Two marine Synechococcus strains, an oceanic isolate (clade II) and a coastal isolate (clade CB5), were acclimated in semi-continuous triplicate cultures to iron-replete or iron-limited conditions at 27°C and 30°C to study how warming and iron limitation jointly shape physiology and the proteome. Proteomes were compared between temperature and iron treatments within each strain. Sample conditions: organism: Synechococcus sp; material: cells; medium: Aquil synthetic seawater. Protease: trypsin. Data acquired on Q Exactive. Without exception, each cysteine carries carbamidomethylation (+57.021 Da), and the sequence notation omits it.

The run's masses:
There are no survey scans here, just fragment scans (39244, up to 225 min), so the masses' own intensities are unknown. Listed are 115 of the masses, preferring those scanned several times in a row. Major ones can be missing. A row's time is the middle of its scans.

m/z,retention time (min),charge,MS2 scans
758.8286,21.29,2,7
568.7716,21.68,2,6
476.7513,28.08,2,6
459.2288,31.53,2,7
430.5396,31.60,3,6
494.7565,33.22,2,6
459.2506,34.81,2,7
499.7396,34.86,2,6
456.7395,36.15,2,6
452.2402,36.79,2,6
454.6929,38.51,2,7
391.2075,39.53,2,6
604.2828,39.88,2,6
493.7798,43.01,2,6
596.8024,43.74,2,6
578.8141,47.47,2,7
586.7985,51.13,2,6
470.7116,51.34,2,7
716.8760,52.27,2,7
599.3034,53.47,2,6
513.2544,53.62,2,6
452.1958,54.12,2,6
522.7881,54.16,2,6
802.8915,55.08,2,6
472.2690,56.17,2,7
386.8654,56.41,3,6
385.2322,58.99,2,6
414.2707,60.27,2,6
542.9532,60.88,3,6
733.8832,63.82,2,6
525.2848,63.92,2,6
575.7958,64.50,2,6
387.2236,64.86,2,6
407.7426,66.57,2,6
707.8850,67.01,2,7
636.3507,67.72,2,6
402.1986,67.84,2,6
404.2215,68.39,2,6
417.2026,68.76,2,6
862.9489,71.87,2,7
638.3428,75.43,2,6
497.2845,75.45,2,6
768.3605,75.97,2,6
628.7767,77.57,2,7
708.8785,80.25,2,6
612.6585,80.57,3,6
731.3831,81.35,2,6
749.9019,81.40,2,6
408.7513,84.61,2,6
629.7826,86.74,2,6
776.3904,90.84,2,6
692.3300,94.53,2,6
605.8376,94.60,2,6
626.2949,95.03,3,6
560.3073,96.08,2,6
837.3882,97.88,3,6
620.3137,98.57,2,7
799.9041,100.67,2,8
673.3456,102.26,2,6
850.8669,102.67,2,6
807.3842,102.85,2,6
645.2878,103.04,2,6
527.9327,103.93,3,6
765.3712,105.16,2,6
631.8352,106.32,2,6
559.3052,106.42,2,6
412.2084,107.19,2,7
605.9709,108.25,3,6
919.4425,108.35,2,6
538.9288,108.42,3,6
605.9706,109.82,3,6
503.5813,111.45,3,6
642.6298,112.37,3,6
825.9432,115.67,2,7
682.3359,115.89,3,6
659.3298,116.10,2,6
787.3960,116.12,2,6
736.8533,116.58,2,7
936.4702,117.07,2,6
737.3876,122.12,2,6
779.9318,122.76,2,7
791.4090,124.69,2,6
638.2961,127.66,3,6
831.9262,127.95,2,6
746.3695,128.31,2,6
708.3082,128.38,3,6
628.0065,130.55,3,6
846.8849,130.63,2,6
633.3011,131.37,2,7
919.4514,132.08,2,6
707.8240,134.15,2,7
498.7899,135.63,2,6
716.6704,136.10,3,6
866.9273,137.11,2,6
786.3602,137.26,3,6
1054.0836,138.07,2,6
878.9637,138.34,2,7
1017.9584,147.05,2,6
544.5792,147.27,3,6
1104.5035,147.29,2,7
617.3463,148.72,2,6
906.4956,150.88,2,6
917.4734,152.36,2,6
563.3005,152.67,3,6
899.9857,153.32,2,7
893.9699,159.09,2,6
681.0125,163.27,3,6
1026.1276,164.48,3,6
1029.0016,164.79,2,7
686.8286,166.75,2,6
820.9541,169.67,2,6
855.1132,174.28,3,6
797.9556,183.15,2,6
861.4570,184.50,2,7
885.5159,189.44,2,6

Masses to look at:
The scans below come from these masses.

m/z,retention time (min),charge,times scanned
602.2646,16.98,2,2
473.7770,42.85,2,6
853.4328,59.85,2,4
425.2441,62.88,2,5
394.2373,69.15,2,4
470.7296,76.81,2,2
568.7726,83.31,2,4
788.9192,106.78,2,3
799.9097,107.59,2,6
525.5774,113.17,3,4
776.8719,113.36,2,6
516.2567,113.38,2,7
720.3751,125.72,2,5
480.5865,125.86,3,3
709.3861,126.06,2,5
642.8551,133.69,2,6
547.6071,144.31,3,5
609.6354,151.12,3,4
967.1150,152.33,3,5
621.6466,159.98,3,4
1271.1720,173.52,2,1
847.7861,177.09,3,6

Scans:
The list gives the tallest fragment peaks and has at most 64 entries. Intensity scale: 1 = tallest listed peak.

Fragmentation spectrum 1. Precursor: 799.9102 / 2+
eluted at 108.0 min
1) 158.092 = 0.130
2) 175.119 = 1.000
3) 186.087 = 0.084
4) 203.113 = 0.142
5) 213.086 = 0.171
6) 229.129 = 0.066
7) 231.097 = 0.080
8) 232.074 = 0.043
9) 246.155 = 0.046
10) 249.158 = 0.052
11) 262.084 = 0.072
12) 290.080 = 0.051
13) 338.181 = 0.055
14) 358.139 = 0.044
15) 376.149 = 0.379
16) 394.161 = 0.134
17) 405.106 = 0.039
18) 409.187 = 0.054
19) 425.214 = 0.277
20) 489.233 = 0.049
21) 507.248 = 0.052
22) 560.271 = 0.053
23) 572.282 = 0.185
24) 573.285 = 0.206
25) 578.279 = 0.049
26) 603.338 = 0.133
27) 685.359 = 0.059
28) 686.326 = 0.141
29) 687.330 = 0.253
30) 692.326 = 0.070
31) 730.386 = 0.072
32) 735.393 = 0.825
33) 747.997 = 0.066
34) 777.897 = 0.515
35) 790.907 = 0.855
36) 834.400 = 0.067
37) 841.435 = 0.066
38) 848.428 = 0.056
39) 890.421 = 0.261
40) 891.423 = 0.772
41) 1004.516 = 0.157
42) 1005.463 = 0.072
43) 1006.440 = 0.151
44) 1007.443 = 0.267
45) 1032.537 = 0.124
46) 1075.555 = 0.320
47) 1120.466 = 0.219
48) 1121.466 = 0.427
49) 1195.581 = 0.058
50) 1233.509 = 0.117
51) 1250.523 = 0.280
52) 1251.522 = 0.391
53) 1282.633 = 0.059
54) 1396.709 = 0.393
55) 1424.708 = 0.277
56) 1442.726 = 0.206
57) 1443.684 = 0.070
Rank 1: no reliable match

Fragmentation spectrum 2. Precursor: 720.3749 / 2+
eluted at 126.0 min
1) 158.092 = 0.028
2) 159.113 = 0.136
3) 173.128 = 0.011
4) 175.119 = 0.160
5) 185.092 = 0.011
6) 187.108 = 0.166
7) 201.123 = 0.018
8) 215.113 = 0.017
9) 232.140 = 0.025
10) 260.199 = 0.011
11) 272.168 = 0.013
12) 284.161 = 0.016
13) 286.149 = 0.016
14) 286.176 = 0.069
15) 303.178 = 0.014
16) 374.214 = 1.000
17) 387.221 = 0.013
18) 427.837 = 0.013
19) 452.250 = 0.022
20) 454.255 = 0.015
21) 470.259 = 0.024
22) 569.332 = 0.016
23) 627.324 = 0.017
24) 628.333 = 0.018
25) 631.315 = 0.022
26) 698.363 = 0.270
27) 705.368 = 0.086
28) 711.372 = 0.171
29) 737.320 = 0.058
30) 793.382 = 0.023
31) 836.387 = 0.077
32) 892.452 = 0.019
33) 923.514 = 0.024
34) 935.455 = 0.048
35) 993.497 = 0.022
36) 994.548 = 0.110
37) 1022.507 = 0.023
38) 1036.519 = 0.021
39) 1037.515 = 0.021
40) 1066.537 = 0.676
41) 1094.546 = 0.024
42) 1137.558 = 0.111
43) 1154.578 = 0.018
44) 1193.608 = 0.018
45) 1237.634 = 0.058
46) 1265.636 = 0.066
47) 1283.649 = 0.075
Rank 1: SVVTTVVTAADAAGR, carrying a sodium ion in place of a proton (+21.982 Da) at an undetermined site
Probability: 0.90
Other possibilities: none in contention
Peak labels:
158.092  y1-NH3
159.113  a2
173.128  int(VT-CO)
175.119  y1
187.108  b2
201.123  int(VT)
215.113  y2-NH3
232.140  y2
286.149  y3-NH3
286.176  b3
303.178  y3
374.214  y4
387.221  b4
470.259  b5-H2O
569.332  b6-H2O
627.324  y13^2+
711.372  p-H2O^2+
737.320  y8-NH3
836.387  y9-NH3
935.455  y10-NH3
1066.537  b11
1154.578  y12
1237.634  a14
1265.636  b14

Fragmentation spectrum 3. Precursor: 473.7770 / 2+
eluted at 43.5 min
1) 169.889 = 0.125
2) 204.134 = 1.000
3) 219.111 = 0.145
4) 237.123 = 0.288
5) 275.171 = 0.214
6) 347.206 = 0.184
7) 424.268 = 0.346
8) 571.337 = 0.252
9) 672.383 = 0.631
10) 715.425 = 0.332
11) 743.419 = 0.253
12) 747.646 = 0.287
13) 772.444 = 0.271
Rank 1: RVPAFTAGK
Probability: 0.99
Other possibilities: none in contention
Peak labels:
204.134  y2
219.111  int(AF)
275.171  y3
424.268  b4
571.337  b5
672.383  b6
715.425  a7
743.419  b7

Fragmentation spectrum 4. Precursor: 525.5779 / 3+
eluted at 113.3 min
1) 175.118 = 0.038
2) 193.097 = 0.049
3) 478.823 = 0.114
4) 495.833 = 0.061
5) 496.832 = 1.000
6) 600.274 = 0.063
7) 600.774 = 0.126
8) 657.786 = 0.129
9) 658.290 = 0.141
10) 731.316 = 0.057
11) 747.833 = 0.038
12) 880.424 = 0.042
Rank 1: IFDFQTPETAGGNR, carrying a sodium ion in place of a proton (+21.982 Da) at an undetermined site
Probability: 0.40
Other possibilities: another sequence or form, probability 0.60
Peak labels:
175.118  y1
600.274  y11^2+
657.786  y12^2+
658.290  y12^2+ isotope
731.316  y13^2+

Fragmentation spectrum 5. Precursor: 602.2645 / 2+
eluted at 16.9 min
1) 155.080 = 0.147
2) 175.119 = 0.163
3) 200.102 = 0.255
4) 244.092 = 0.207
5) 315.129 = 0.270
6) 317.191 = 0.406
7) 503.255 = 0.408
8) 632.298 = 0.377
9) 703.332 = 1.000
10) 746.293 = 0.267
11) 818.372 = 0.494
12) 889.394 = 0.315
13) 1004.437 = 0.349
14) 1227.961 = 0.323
Rank 1: AGADADAEADAAR
Probability: 0.99
Other possibilities: none in contention
Peak labels:
175.119  y1
200.102  b3
244.092  int(GAD)
315.129  b4
317.191  y3
503.255  y5
632.298  y6
703.332  y7
818.372  y8
889.394  y9
1004.437  y10

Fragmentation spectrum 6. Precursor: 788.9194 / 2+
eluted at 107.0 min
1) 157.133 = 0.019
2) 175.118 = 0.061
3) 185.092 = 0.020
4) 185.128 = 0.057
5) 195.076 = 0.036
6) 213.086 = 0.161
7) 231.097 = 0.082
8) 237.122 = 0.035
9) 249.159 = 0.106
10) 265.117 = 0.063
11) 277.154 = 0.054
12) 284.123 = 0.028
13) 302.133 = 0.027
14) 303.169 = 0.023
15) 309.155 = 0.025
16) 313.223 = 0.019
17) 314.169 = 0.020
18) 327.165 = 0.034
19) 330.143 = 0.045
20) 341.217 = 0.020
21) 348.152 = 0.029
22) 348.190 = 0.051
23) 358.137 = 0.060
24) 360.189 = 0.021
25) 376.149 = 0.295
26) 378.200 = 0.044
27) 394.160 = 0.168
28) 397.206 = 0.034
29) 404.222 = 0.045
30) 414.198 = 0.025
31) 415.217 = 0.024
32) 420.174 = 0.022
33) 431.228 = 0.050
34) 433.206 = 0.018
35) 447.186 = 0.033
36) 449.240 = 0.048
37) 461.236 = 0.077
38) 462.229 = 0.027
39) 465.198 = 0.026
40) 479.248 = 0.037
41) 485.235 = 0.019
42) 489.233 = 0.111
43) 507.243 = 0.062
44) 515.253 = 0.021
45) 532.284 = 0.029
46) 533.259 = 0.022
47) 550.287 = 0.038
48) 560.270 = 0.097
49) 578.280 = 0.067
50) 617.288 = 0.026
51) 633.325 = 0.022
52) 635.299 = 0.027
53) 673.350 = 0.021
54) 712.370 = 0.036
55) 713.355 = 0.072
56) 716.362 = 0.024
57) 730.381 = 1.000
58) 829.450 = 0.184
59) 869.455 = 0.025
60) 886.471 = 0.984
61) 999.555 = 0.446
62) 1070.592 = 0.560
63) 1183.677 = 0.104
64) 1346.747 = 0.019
Rank 1: ETYIALGVPTQSAAR
Probability: 0.99
Other possibilities: none in contention
Peak labels:
157.133  int(IA-CO)
175.118  y1
185.128  int(IA)
213.086  b2-H2O
231.097  b2
237.122  int(TY-CO)
249.159  int(YI-CO)
265.117  int(TY)
277.154  int(YI)
309.155  int(PTQ-H2O)
327.165  int(PTQ)
341.217  int(ALGV)
348.190  int(YIA)
360.189  int(TYI-H2O)
376.149  b3-H2O
378.200  int(TYI)
394.160  b3
404.222  y4
414.198  int(PTQS)
449.240  int(TYIA)
479.248  a4
485.235  int(PTQSA)
489.233  b4-H2O
507.243  b4
515.253  y5-NH3
532.284  y5
550.287  a5
560.270  b5-H2O
578.280  b5
633.325  y6
673.350  b6-H2O
712.370  y7-H2O
713.355  y7-NH3
730.381  y7
829.450  y8
886.471  y9
999.555  y10
1070.592  y11
1183.677  y12
1346.747  y13

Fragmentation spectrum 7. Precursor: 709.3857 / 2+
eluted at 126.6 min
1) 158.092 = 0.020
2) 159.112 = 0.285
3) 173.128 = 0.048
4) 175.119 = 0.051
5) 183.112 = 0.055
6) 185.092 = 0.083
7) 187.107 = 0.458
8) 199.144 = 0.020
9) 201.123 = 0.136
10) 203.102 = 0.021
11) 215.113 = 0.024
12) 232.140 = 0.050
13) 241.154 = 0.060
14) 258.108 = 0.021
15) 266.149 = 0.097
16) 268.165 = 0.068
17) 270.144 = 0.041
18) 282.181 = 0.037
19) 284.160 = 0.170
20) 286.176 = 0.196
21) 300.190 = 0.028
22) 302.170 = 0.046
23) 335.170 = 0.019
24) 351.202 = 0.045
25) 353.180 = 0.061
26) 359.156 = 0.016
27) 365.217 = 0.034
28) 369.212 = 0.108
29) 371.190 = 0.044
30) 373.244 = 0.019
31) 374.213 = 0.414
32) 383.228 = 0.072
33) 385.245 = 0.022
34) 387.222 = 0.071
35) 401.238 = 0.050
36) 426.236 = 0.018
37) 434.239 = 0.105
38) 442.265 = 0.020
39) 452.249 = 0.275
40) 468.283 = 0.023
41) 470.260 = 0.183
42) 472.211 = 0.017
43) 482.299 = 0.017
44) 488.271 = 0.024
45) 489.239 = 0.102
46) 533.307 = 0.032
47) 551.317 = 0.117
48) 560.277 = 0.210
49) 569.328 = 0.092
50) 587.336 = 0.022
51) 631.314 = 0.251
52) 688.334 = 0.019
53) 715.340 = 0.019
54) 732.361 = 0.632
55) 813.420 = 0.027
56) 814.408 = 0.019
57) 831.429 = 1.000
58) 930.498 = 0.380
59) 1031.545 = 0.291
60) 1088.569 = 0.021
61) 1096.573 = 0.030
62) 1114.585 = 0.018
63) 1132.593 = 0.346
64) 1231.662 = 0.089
Against scan 2, this peptide measures about 21.98 Da lighter. Recurring here: scan 2's b2, b3, b4, y1, y2 and y4. Shifted by that mass: that scan's y12 to 1132.593.
Rank 1: SVVTTVVTAADAAGR
Probability: 0.99
Other possibilities: none in contention
Peak labels:
158.092  y1-NH3
159.112  a2
173.128  int(VT-CO)
175.119  y1
183.112  int(VT-H2O)
185.092  int(TT-H2O)
187.107  b2
199.144  int(VV)
201.123  int(VT)
203.102  int(TT)
215.113  y2-NH3
232.140  y2
258.108  int(AAD)
268.165  b3-H2O
282.181  int(VVT-H2O)
284.160  int(VTT-H2O)
286.176  b3
300.190  int(VVT)
302.170  int(VTT)
359.156  int(TAAD)
369.212  b4-H2O
374.213  y4
387.222  b4
401.238  int(VVTT)
470.260  b5-H2O
472.211  y5-NH3
488.271  b5
489.239  y5
560.277  y6
569.328  b6-H2O
587.336  b6
631.314  y7
715.340  y8-NH3
732.361  y8
813.420  y9-H2O
814.408  y9-NH3
831.429  y9
930.498  y10
1031.545  y11
1114.585  y12-H2O
1132.593  y12
1231.662  y13

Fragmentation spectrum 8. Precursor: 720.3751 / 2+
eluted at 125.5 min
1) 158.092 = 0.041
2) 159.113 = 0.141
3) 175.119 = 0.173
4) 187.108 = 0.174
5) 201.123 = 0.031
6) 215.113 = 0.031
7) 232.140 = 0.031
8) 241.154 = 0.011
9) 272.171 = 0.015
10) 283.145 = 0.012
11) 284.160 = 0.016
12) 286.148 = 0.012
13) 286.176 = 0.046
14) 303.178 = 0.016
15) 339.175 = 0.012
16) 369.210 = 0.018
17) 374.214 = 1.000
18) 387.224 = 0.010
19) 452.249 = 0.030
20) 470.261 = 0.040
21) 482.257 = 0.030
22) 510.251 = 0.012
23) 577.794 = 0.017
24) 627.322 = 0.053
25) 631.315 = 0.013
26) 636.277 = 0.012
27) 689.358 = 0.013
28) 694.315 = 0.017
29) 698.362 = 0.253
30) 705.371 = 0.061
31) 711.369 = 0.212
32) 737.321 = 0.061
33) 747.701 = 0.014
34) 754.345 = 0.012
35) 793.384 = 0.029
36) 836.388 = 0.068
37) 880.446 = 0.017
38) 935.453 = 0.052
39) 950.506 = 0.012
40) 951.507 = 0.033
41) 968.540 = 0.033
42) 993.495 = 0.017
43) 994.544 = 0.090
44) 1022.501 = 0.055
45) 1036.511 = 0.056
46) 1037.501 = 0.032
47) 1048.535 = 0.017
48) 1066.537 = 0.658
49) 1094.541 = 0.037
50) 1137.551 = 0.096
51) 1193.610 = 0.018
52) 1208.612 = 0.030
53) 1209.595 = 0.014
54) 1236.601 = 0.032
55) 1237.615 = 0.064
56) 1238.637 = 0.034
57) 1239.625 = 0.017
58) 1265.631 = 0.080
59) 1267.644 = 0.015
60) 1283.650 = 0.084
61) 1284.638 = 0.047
Same neutral mass and time as scan 2, whose b3, b4, b11, b14, y2, y3, y4 and y13^2+ are here too. So it is probably the same peptide, though this scan can't settle it alone.
Rank 1: not identified

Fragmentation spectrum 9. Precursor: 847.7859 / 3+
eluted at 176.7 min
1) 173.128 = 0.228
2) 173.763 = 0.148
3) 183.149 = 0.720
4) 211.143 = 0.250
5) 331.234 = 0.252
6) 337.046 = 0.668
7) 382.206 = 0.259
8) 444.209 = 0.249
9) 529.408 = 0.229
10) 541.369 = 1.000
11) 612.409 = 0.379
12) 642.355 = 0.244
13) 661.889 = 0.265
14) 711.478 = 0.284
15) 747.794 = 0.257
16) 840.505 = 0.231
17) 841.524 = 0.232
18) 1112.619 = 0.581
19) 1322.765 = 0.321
Rank 1: SLGGEVVGEDYLPLGNTEVAPIIAK
Probability: 0.90
Other possibilities: none in contention
Peak labels:
173.128  a2
183.149  int(LP-CO)
211.143  int(LP)
331.234  y3
382.206  int(PLGN)
444.209  b5
541.369  y5
612.409  y6
642.355  b7
661.889  y13^2+
711.478  y7
840.505  y8
1112.619  y11
1322.765  y13

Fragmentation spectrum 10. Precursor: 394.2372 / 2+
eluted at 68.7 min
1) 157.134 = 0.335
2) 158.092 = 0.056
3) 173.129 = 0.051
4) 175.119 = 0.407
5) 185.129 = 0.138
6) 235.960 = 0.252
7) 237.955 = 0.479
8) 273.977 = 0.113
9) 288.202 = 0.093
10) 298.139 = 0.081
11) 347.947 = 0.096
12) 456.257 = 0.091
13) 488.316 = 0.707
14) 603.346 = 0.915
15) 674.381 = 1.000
Rank 1: LALVTDR
Probability: 0.60
Other possibilities: another sequence or form, probability 0.40
Peak labels:
157.134  a2
158.092  y1-NH3
175.119  y1
185.129  b2
603.346  y5
674.381  y6

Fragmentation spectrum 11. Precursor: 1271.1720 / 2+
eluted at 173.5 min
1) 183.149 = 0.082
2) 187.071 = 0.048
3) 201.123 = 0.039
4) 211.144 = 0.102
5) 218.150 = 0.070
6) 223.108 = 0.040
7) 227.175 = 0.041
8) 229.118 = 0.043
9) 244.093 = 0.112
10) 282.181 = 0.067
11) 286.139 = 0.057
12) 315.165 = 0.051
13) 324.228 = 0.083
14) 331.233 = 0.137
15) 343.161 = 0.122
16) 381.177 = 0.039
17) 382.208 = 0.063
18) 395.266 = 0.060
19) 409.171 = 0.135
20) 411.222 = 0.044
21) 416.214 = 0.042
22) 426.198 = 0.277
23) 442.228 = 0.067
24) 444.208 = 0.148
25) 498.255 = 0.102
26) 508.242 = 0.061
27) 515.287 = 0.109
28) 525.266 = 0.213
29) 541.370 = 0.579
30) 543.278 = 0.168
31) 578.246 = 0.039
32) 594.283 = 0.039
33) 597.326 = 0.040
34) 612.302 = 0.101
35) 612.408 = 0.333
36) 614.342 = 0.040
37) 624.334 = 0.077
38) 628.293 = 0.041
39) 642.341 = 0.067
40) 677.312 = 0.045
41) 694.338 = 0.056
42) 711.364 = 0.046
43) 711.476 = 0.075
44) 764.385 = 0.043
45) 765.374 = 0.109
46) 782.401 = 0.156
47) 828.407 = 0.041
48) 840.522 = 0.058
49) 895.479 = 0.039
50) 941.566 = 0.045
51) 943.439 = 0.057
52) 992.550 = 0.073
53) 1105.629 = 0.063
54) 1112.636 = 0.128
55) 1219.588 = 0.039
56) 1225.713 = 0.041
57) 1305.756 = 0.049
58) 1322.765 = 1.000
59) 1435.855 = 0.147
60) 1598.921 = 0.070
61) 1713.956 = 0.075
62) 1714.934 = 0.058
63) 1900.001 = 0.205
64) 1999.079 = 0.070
Same neutral mass as scan 9, at another charge, but 3 min earlier. The peaks in common include scan 9's b7, y3, y5, y6, y7, y8, y11 and y13.
Rank 1: SLGGEVVGEDYLPLGNTEVAPIIAK
Probability: 0.99
Other possibilities: none in contention
Peak labels:
183.149  int(LP-CO)
187.071  int(GE)
201.123  b2
211.144  int(LP)
218.150  y2
227.175  int(II)
229.118  int(EV)
244.093  int(GGE)
282.181  int(API)
286.139  int(GEV)
315.165  b4
324.228  int(LPL)
331.233  y3
343.161  int(GGEV)
382.208  int(PLGN)
395.266  int(APII)
416.214  a5
426.198  b5-H2O
444.208  b5
525.266  b6-H2O
541.370  y5
543.278  b6
612.302  int(PLGNTE)
612.408  y6
624.334  b7-H2O
642.341  b7
711.476  y7
828.407  b9
840.522  y8
941.566  y9
943.439  b10
1112.636  y11
1219.588  b12
1225.713  y12
1305.756  y13-NH3
1322.765  y13
1435.855  y14
1598.921  y15
1713.956  y16
1900.001  y18
1999.079  y19

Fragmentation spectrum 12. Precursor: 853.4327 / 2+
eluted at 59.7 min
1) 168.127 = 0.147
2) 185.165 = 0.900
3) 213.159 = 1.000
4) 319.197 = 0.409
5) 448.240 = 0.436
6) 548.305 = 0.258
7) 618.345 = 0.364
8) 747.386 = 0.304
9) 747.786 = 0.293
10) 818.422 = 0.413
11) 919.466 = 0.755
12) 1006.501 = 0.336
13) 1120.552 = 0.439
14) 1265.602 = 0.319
Rank 1: VLAGTGSNSTAEAVEATK
Probability: 0.99
Other possibilities: none in contention
Peak labels:
185.165  a2
213.159  b2
319.197  y3
448.240  y4
618.345  y6
747.386  y7
818.422  y8
919.466  y9
1006.501  y10
1120.552  y11

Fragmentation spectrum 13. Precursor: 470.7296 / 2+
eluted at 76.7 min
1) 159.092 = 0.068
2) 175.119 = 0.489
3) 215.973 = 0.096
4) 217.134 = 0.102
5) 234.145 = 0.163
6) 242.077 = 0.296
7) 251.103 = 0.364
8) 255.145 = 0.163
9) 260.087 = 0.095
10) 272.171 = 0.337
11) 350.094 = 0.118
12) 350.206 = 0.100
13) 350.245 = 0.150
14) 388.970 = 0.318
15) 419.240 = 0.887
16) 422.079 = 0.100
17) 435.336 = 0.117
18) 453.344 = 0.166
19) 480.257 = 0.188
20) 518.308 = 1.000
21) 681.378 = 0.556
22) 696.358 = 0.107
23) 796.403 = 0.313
Rank 1: GSDYVFPR
Probability: 0.99
Other possibilities: none in contention
Peak labels:
175.119  y1
242.077  b3-H2O
255.145  y2-NH3
260.087  b3
272.171  y2
419.240  y3
518.308  y4
681.378  y5
796.403  y6

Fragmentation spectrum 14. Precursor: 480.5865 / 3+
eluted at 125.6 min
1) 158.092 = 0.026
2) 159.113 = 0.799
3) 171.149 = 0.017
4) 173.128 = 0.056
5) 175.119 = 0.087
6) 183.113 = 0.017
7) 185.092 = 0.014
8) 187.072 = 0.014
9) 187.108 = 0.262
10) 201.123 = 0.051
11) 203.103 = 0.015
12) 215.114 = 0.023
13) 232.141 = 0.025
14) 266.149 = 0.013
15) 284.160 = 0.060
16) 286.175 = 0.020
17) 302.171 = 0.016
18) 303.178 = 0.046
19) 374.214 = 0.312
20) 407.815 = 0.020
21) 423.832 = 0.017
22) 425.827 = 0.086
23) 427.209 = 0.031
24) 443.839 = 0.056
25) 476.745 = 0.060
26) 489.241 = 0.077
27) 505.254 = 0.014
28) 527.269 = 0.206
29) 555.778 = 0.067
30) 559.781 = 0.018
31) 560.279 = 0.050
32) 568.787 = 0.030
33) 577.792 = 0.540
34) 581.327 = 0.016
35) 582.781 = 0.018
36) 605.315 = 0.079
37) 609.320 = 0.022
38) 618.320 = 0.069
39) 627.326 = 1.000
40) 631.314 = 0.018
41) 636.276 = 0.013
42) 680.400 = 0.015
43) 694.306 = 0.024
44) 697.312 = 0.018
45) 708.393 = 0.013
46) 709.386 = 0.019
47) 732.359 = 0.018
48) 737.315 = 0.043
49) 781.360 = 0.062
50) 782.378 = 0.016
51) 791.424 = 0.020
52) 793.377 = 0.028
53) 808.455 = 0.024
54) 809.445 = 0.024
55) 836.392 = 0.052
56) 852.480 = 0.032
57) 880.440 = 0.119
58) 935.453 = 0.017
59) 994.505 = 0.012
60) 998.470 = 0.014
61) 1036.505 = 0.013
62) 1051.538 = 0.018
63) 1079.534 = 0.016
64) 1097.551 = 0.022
The same neutral mass and time as scan 2, whose b2, b3, y2, y3, y4 and y13^2+ are here too. So this is probably the same peptide, although on its own this scan gives no match.
Rank 1: not identified

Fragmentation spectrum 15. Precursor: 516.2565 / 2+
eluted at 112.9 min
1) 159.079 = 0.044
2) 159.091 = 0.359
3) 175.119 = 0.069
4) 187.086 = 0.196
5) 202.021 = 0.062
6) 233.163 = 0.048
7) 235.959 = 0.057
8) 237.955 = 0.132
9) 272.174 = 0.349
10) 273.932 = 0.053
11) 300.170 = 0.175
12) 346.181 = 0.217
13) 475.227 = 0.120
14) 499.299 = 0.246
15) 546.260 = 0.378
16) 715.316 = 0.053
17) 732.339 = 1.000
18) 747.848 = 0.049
Rank 1: LWWAEGNR
Probability: 0.99
Other possibilities: none in contention
Peak labels:
159.091  imm. W
175.119  y1
272.174  a2
300.170  b2
346.181  y3
475.227  y4
546.260  y5
715.316  y6-NH3
732.339  y6

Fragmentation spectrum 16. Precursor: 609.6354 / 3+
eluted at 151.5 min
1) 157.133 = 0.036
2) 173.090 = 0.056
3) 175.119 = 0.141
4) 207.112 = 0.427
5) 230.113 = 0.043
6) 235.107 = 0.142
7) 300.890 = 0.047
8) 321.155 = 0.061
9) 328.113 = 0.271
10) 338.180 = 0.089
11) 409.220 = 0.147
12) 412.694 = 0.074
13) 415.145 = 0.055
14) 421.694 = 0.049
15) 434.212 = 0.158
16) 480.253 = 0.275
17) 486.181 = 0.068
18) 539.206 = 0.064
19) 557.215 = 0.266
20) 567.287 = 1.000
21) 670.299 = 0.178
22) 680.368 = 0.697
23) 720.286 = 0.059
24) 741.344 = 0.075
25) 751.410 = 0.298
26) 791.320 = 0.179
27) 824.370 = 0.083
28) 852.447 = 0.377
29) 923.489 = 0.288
Rank 1: no reliable match

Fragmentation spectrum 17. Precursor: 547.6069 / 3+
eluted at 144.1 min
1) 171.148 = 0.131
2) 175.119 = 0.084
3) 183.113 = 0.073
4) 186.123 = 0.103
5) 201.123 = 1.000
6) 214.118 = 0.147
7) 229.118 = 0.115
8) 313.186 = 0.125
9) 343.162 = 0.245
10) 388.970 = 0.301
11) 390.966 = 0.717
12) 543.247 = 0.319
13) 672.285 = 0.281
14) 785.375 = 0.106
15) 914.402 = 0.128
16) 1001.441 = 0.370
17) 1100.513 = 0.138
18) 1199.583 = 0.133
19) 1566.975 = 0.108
Rank 1: DLNVVVSELEACHR
Probability: 0.99
Other possibilities: none in contention
Peak labels:
175.119  y1
186.123  int(NV-CO)
201.123  a2
214.118  int(NV)
229.118  b2
313.186  int(NVV)
343.162  b3
543.247  y4
672.285  y5
785.375  y6
914.402  y7
1001.441  y8
1100.513  y9
1199.583  y10

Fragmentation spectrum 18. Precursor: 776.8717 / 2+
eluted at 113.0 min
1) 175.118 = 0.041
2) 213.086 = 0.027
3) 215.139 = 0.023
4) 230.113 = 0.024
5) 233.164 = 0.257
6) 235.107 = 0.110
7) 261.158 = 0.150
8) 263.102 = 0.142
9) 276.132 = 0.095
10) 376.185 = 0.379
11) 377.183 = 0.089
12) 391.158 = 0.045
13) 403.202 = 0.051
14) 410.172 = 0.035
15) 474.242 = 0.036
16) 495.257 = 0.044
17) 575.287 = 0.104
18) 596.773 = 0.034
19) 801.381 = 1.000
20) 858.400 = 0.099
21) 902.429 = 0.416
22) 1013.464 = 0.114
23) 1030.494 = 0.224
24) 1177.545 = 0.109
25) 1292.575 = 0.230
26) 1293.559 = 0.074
Rank 1: IFDFQTPETAGGNR
Probability: 0.99
Other possibilities: none in contention
Peak labels:
175.118  y1
230.113  int(QT)
233.164  a2
235.107  int(FD-CO)
261.158  b2
263.102  int(FD)
276.132  int(FQ)
376.185  b3
377.183  int(FQT)
391.158  int(DFQ)
403.202  y4
410.172  int(FDF)
474.242  y5
575.287  y6
801.381  y8
902.429  y9
1013.464  y10-NH3
1030.494  y10
1177.545  y11
1292.575  y12

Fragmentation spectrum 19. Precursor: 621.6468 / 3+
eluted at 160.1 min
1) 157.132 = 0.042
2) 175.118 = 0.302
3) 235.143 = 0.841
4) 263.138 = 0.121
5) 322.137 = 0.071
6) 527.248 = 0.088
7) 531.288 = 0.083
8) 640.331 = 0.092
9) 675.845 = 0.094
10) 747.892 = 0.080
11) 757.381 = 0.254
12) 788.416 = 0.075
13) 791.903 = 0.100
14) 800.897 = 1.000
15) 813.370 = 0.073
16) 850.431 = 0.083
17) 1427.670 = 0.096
Rank 1: YVSYALLAGDASVLQDR, carrying a sodium ion in place of a proton (+21.982 Da) at an undetermined site
Probability: 0.90
Other possibilities: none in contention
Peak labels:
175.118  y1
235.143  a2
263.138  b2
322.137  int(SYA)
527.248  y10^2+
531.288  y4
640.331  y12^2+
675.845  y13^2+
757.381  y14^2+
788.416  y7
800.897  y15^2+
850.431  y16^2+

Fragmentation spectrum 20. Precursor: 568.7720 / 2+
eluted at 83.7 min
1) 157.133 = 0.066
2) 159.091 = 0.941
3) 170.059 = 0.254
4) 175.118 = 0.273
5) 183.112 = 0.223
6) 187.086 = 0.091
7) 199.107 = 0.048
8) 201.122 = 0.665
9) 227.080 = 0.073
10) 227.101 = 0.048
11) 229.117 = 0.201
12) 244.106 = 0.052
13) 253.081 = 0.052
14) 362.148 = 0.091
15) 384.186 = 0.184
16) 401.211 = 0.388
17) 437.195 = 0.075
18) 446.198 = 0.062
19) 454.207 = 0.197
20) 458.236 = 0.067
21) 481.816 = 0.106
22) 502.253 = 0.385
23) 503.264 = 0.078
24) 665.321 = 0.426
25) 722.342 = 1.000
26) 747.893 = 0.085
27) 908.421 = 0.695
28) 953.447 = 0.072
Rank 1: EVWGYTPER
Probability: 0.99
Other possibilities: none in contention
Peak labels:
159.091  imm. W
175.118  y1
199.107  int(TP)
201.122  a2
227.101  int(PE)
229.117  b2
244.106  int(WG)
384.186  y3-NH3
401.211  y3
446.198  y7-NH3^2+
454.207  b4-H2O
502.253  y4
665.321  y5
722.342  y6
908.421  y7

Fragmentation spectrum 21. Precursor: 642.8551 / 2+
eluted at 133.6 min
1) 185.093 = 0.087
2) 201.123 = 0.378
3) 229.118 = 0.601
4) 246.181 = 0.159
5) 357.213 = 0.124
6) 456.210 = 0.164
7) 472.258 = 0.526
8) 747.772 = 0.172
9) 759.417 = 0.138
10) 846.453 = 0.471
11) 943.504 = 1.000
Rank 1: LDLPSGVDIEVK
Probability: 0.90
Other possibilities: none in contention
Peak labels:
185.093  int(PS)
201.123  a2
229.118  b2
246.181  y2
357.213  y3-H2O
456.210  int(PSGVD)
472.258  y9^2+
759.417  y7
846.453  y8
943.504  y9

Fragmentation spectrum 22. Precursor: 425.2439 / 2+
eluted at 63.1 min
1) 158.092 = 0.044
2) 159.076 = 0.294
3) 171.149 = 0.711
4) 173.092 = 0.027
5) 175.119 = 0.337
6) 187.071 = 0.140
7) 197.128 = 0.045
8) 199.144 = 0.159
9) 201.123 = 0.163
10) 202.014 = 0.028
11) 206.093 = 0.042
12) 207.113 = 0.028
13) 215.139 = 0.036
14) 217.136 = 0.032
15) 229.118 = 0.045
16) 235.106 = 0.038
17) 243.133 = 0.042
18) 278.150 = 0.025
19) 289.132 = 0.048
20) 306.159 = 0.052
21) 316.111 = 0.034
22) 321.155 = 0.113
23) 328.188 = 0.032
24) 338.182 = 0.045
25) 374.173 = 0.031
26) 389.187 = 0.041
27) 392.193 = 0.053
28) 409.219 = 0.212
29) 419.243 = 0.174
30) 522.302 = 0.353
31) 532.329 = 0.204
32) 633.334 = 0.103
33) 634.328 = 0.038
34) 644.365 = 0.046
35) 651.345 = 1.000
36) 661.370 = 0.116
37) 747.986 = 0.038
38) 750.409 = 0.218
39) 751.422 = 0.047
Rank 1: VVELAYR
Probability: 0.99
Other possibilities: none in contention
Peak labels:
158.092  y1-NH3
171.149  a2
175.119  y1
199.144  b2
201.123  int(VE-CO)
207.113  int(AY-CO)
215.139  int(EL-CO)
229.118  int(VE)
235.106  int(AY)
243.133  int(EL)
321.155  y2-NH3
328.188  b3
338.182  y2
392.193  y3-NH3
409.219  y3
522.302  y4
633.334  y5-H2O
651.345  y5
750.409  y6

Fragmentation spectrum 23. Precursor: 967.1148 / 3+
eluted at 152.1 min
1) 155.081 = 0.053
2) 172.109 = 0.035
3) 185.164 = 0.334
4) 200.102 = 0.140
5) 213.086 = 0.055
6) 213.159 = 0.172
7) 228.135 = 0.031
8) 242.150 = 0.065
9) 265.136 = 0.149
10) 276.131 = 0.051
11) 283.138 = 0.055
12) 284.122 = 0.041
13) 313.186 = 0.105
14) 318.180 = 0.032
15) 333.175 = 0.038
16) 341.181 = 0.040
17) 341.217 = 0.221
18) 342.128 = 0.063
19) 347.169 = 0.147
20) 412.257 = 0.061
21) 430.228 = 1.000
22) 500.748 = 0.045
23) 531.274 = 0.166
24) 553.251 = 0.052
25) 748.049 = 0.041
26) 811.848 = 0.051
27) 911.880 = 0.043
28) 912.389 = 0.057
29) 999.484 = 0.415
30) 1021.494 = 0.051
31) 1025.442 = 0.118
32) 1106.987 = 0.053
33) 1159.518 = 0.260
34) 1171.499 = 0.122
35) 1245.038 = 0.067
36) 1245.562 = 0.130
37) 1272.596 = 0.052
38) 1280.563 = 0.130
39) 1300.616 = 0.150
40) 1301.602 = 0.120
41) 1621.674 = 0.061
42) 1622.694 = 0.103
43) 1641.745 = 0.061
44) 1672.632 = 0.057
Rank 1: VLQAFQYVQSNPDEVCPANWTPGEK, carrying a sodium ion in place of a proton (+21.982 Da) at an undetermined site
Probability: 0.90
Other possibilities: none in contention
Peak labels:
155.081  int(PG)
172.109  int(QA-CO)
185.164  a2
200.102  int(QA)
213.159  b2
228.135  int(VQ)
242.150  int(LQ)
276.131  int(FQ)
283.138  int(PAN)
284.122  int(PGE)
313.186  int(LQA)
333.175  y3
341.217  b3
347.169  int(QAF)
412.257  b4
430.228  y4
531.274  y5
911.880  y16^2+
912.389  y16^2+ isotope
999.484  y9
1025.442  y18^2+
1106.987  y19^2+
1159.518  y10
1621.674  y14
1641.745  b14

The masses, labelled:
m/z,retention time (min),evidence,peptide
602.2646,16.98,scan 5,AGADADAEADAAR
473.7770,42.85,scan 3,RVPAFTAGK
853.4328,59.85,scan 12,VLAGTGSNSTAEAVEATK
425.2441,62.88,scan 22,VVELAYR
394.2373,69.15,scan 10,LALVTDR (uncertain)
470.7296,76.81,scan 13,GSDYVFPR
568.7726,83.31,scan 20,EVWGYTPER
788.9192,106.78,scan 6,ETYIALGVPTQSAAR
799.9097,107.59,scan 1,unknown
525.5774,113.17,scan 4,IFDFQTPETAGGNR + a sodium ion in place of a proton (+21.982 Da) (site open) (only a guess)
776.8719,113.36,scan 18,IFDFQTPETAGGNR
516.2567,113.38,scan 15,LWWAEGNR
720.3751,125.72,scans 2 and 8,SVVTTVVTAADAAGR with a sodium ion in place of a proton (+21.982 Da) (unlocalised)
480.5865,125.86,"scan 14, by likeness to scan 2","SVVTTVVTAADAAGR plus a sodium ion in place of a proton (+21.982 Da), site not determined"
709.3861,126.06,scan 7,SVVTTVVTAADAAGR
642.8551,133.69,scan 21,LDLPSGVDIEVK
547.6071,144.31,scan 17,DLNVVVSELEACHR
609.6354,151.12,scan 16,unknown
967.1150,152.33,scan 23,"VLQAFQYVQSNPDEVCPANWTPGEK and a sodium ion in place of a proton (+21.982 Da), position not fixed by the fragments"
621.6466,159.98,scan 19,"YVSYALLAGDASVLQDR plus a sodium ion in place of a proton (+21.982 Da), site not determined"
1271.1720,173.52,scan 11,SLGGEVVGEDYLPLGNTEVAPIIAK
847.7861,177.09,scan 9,SLGGEVVGEDYLPLGNTEVAPIIAK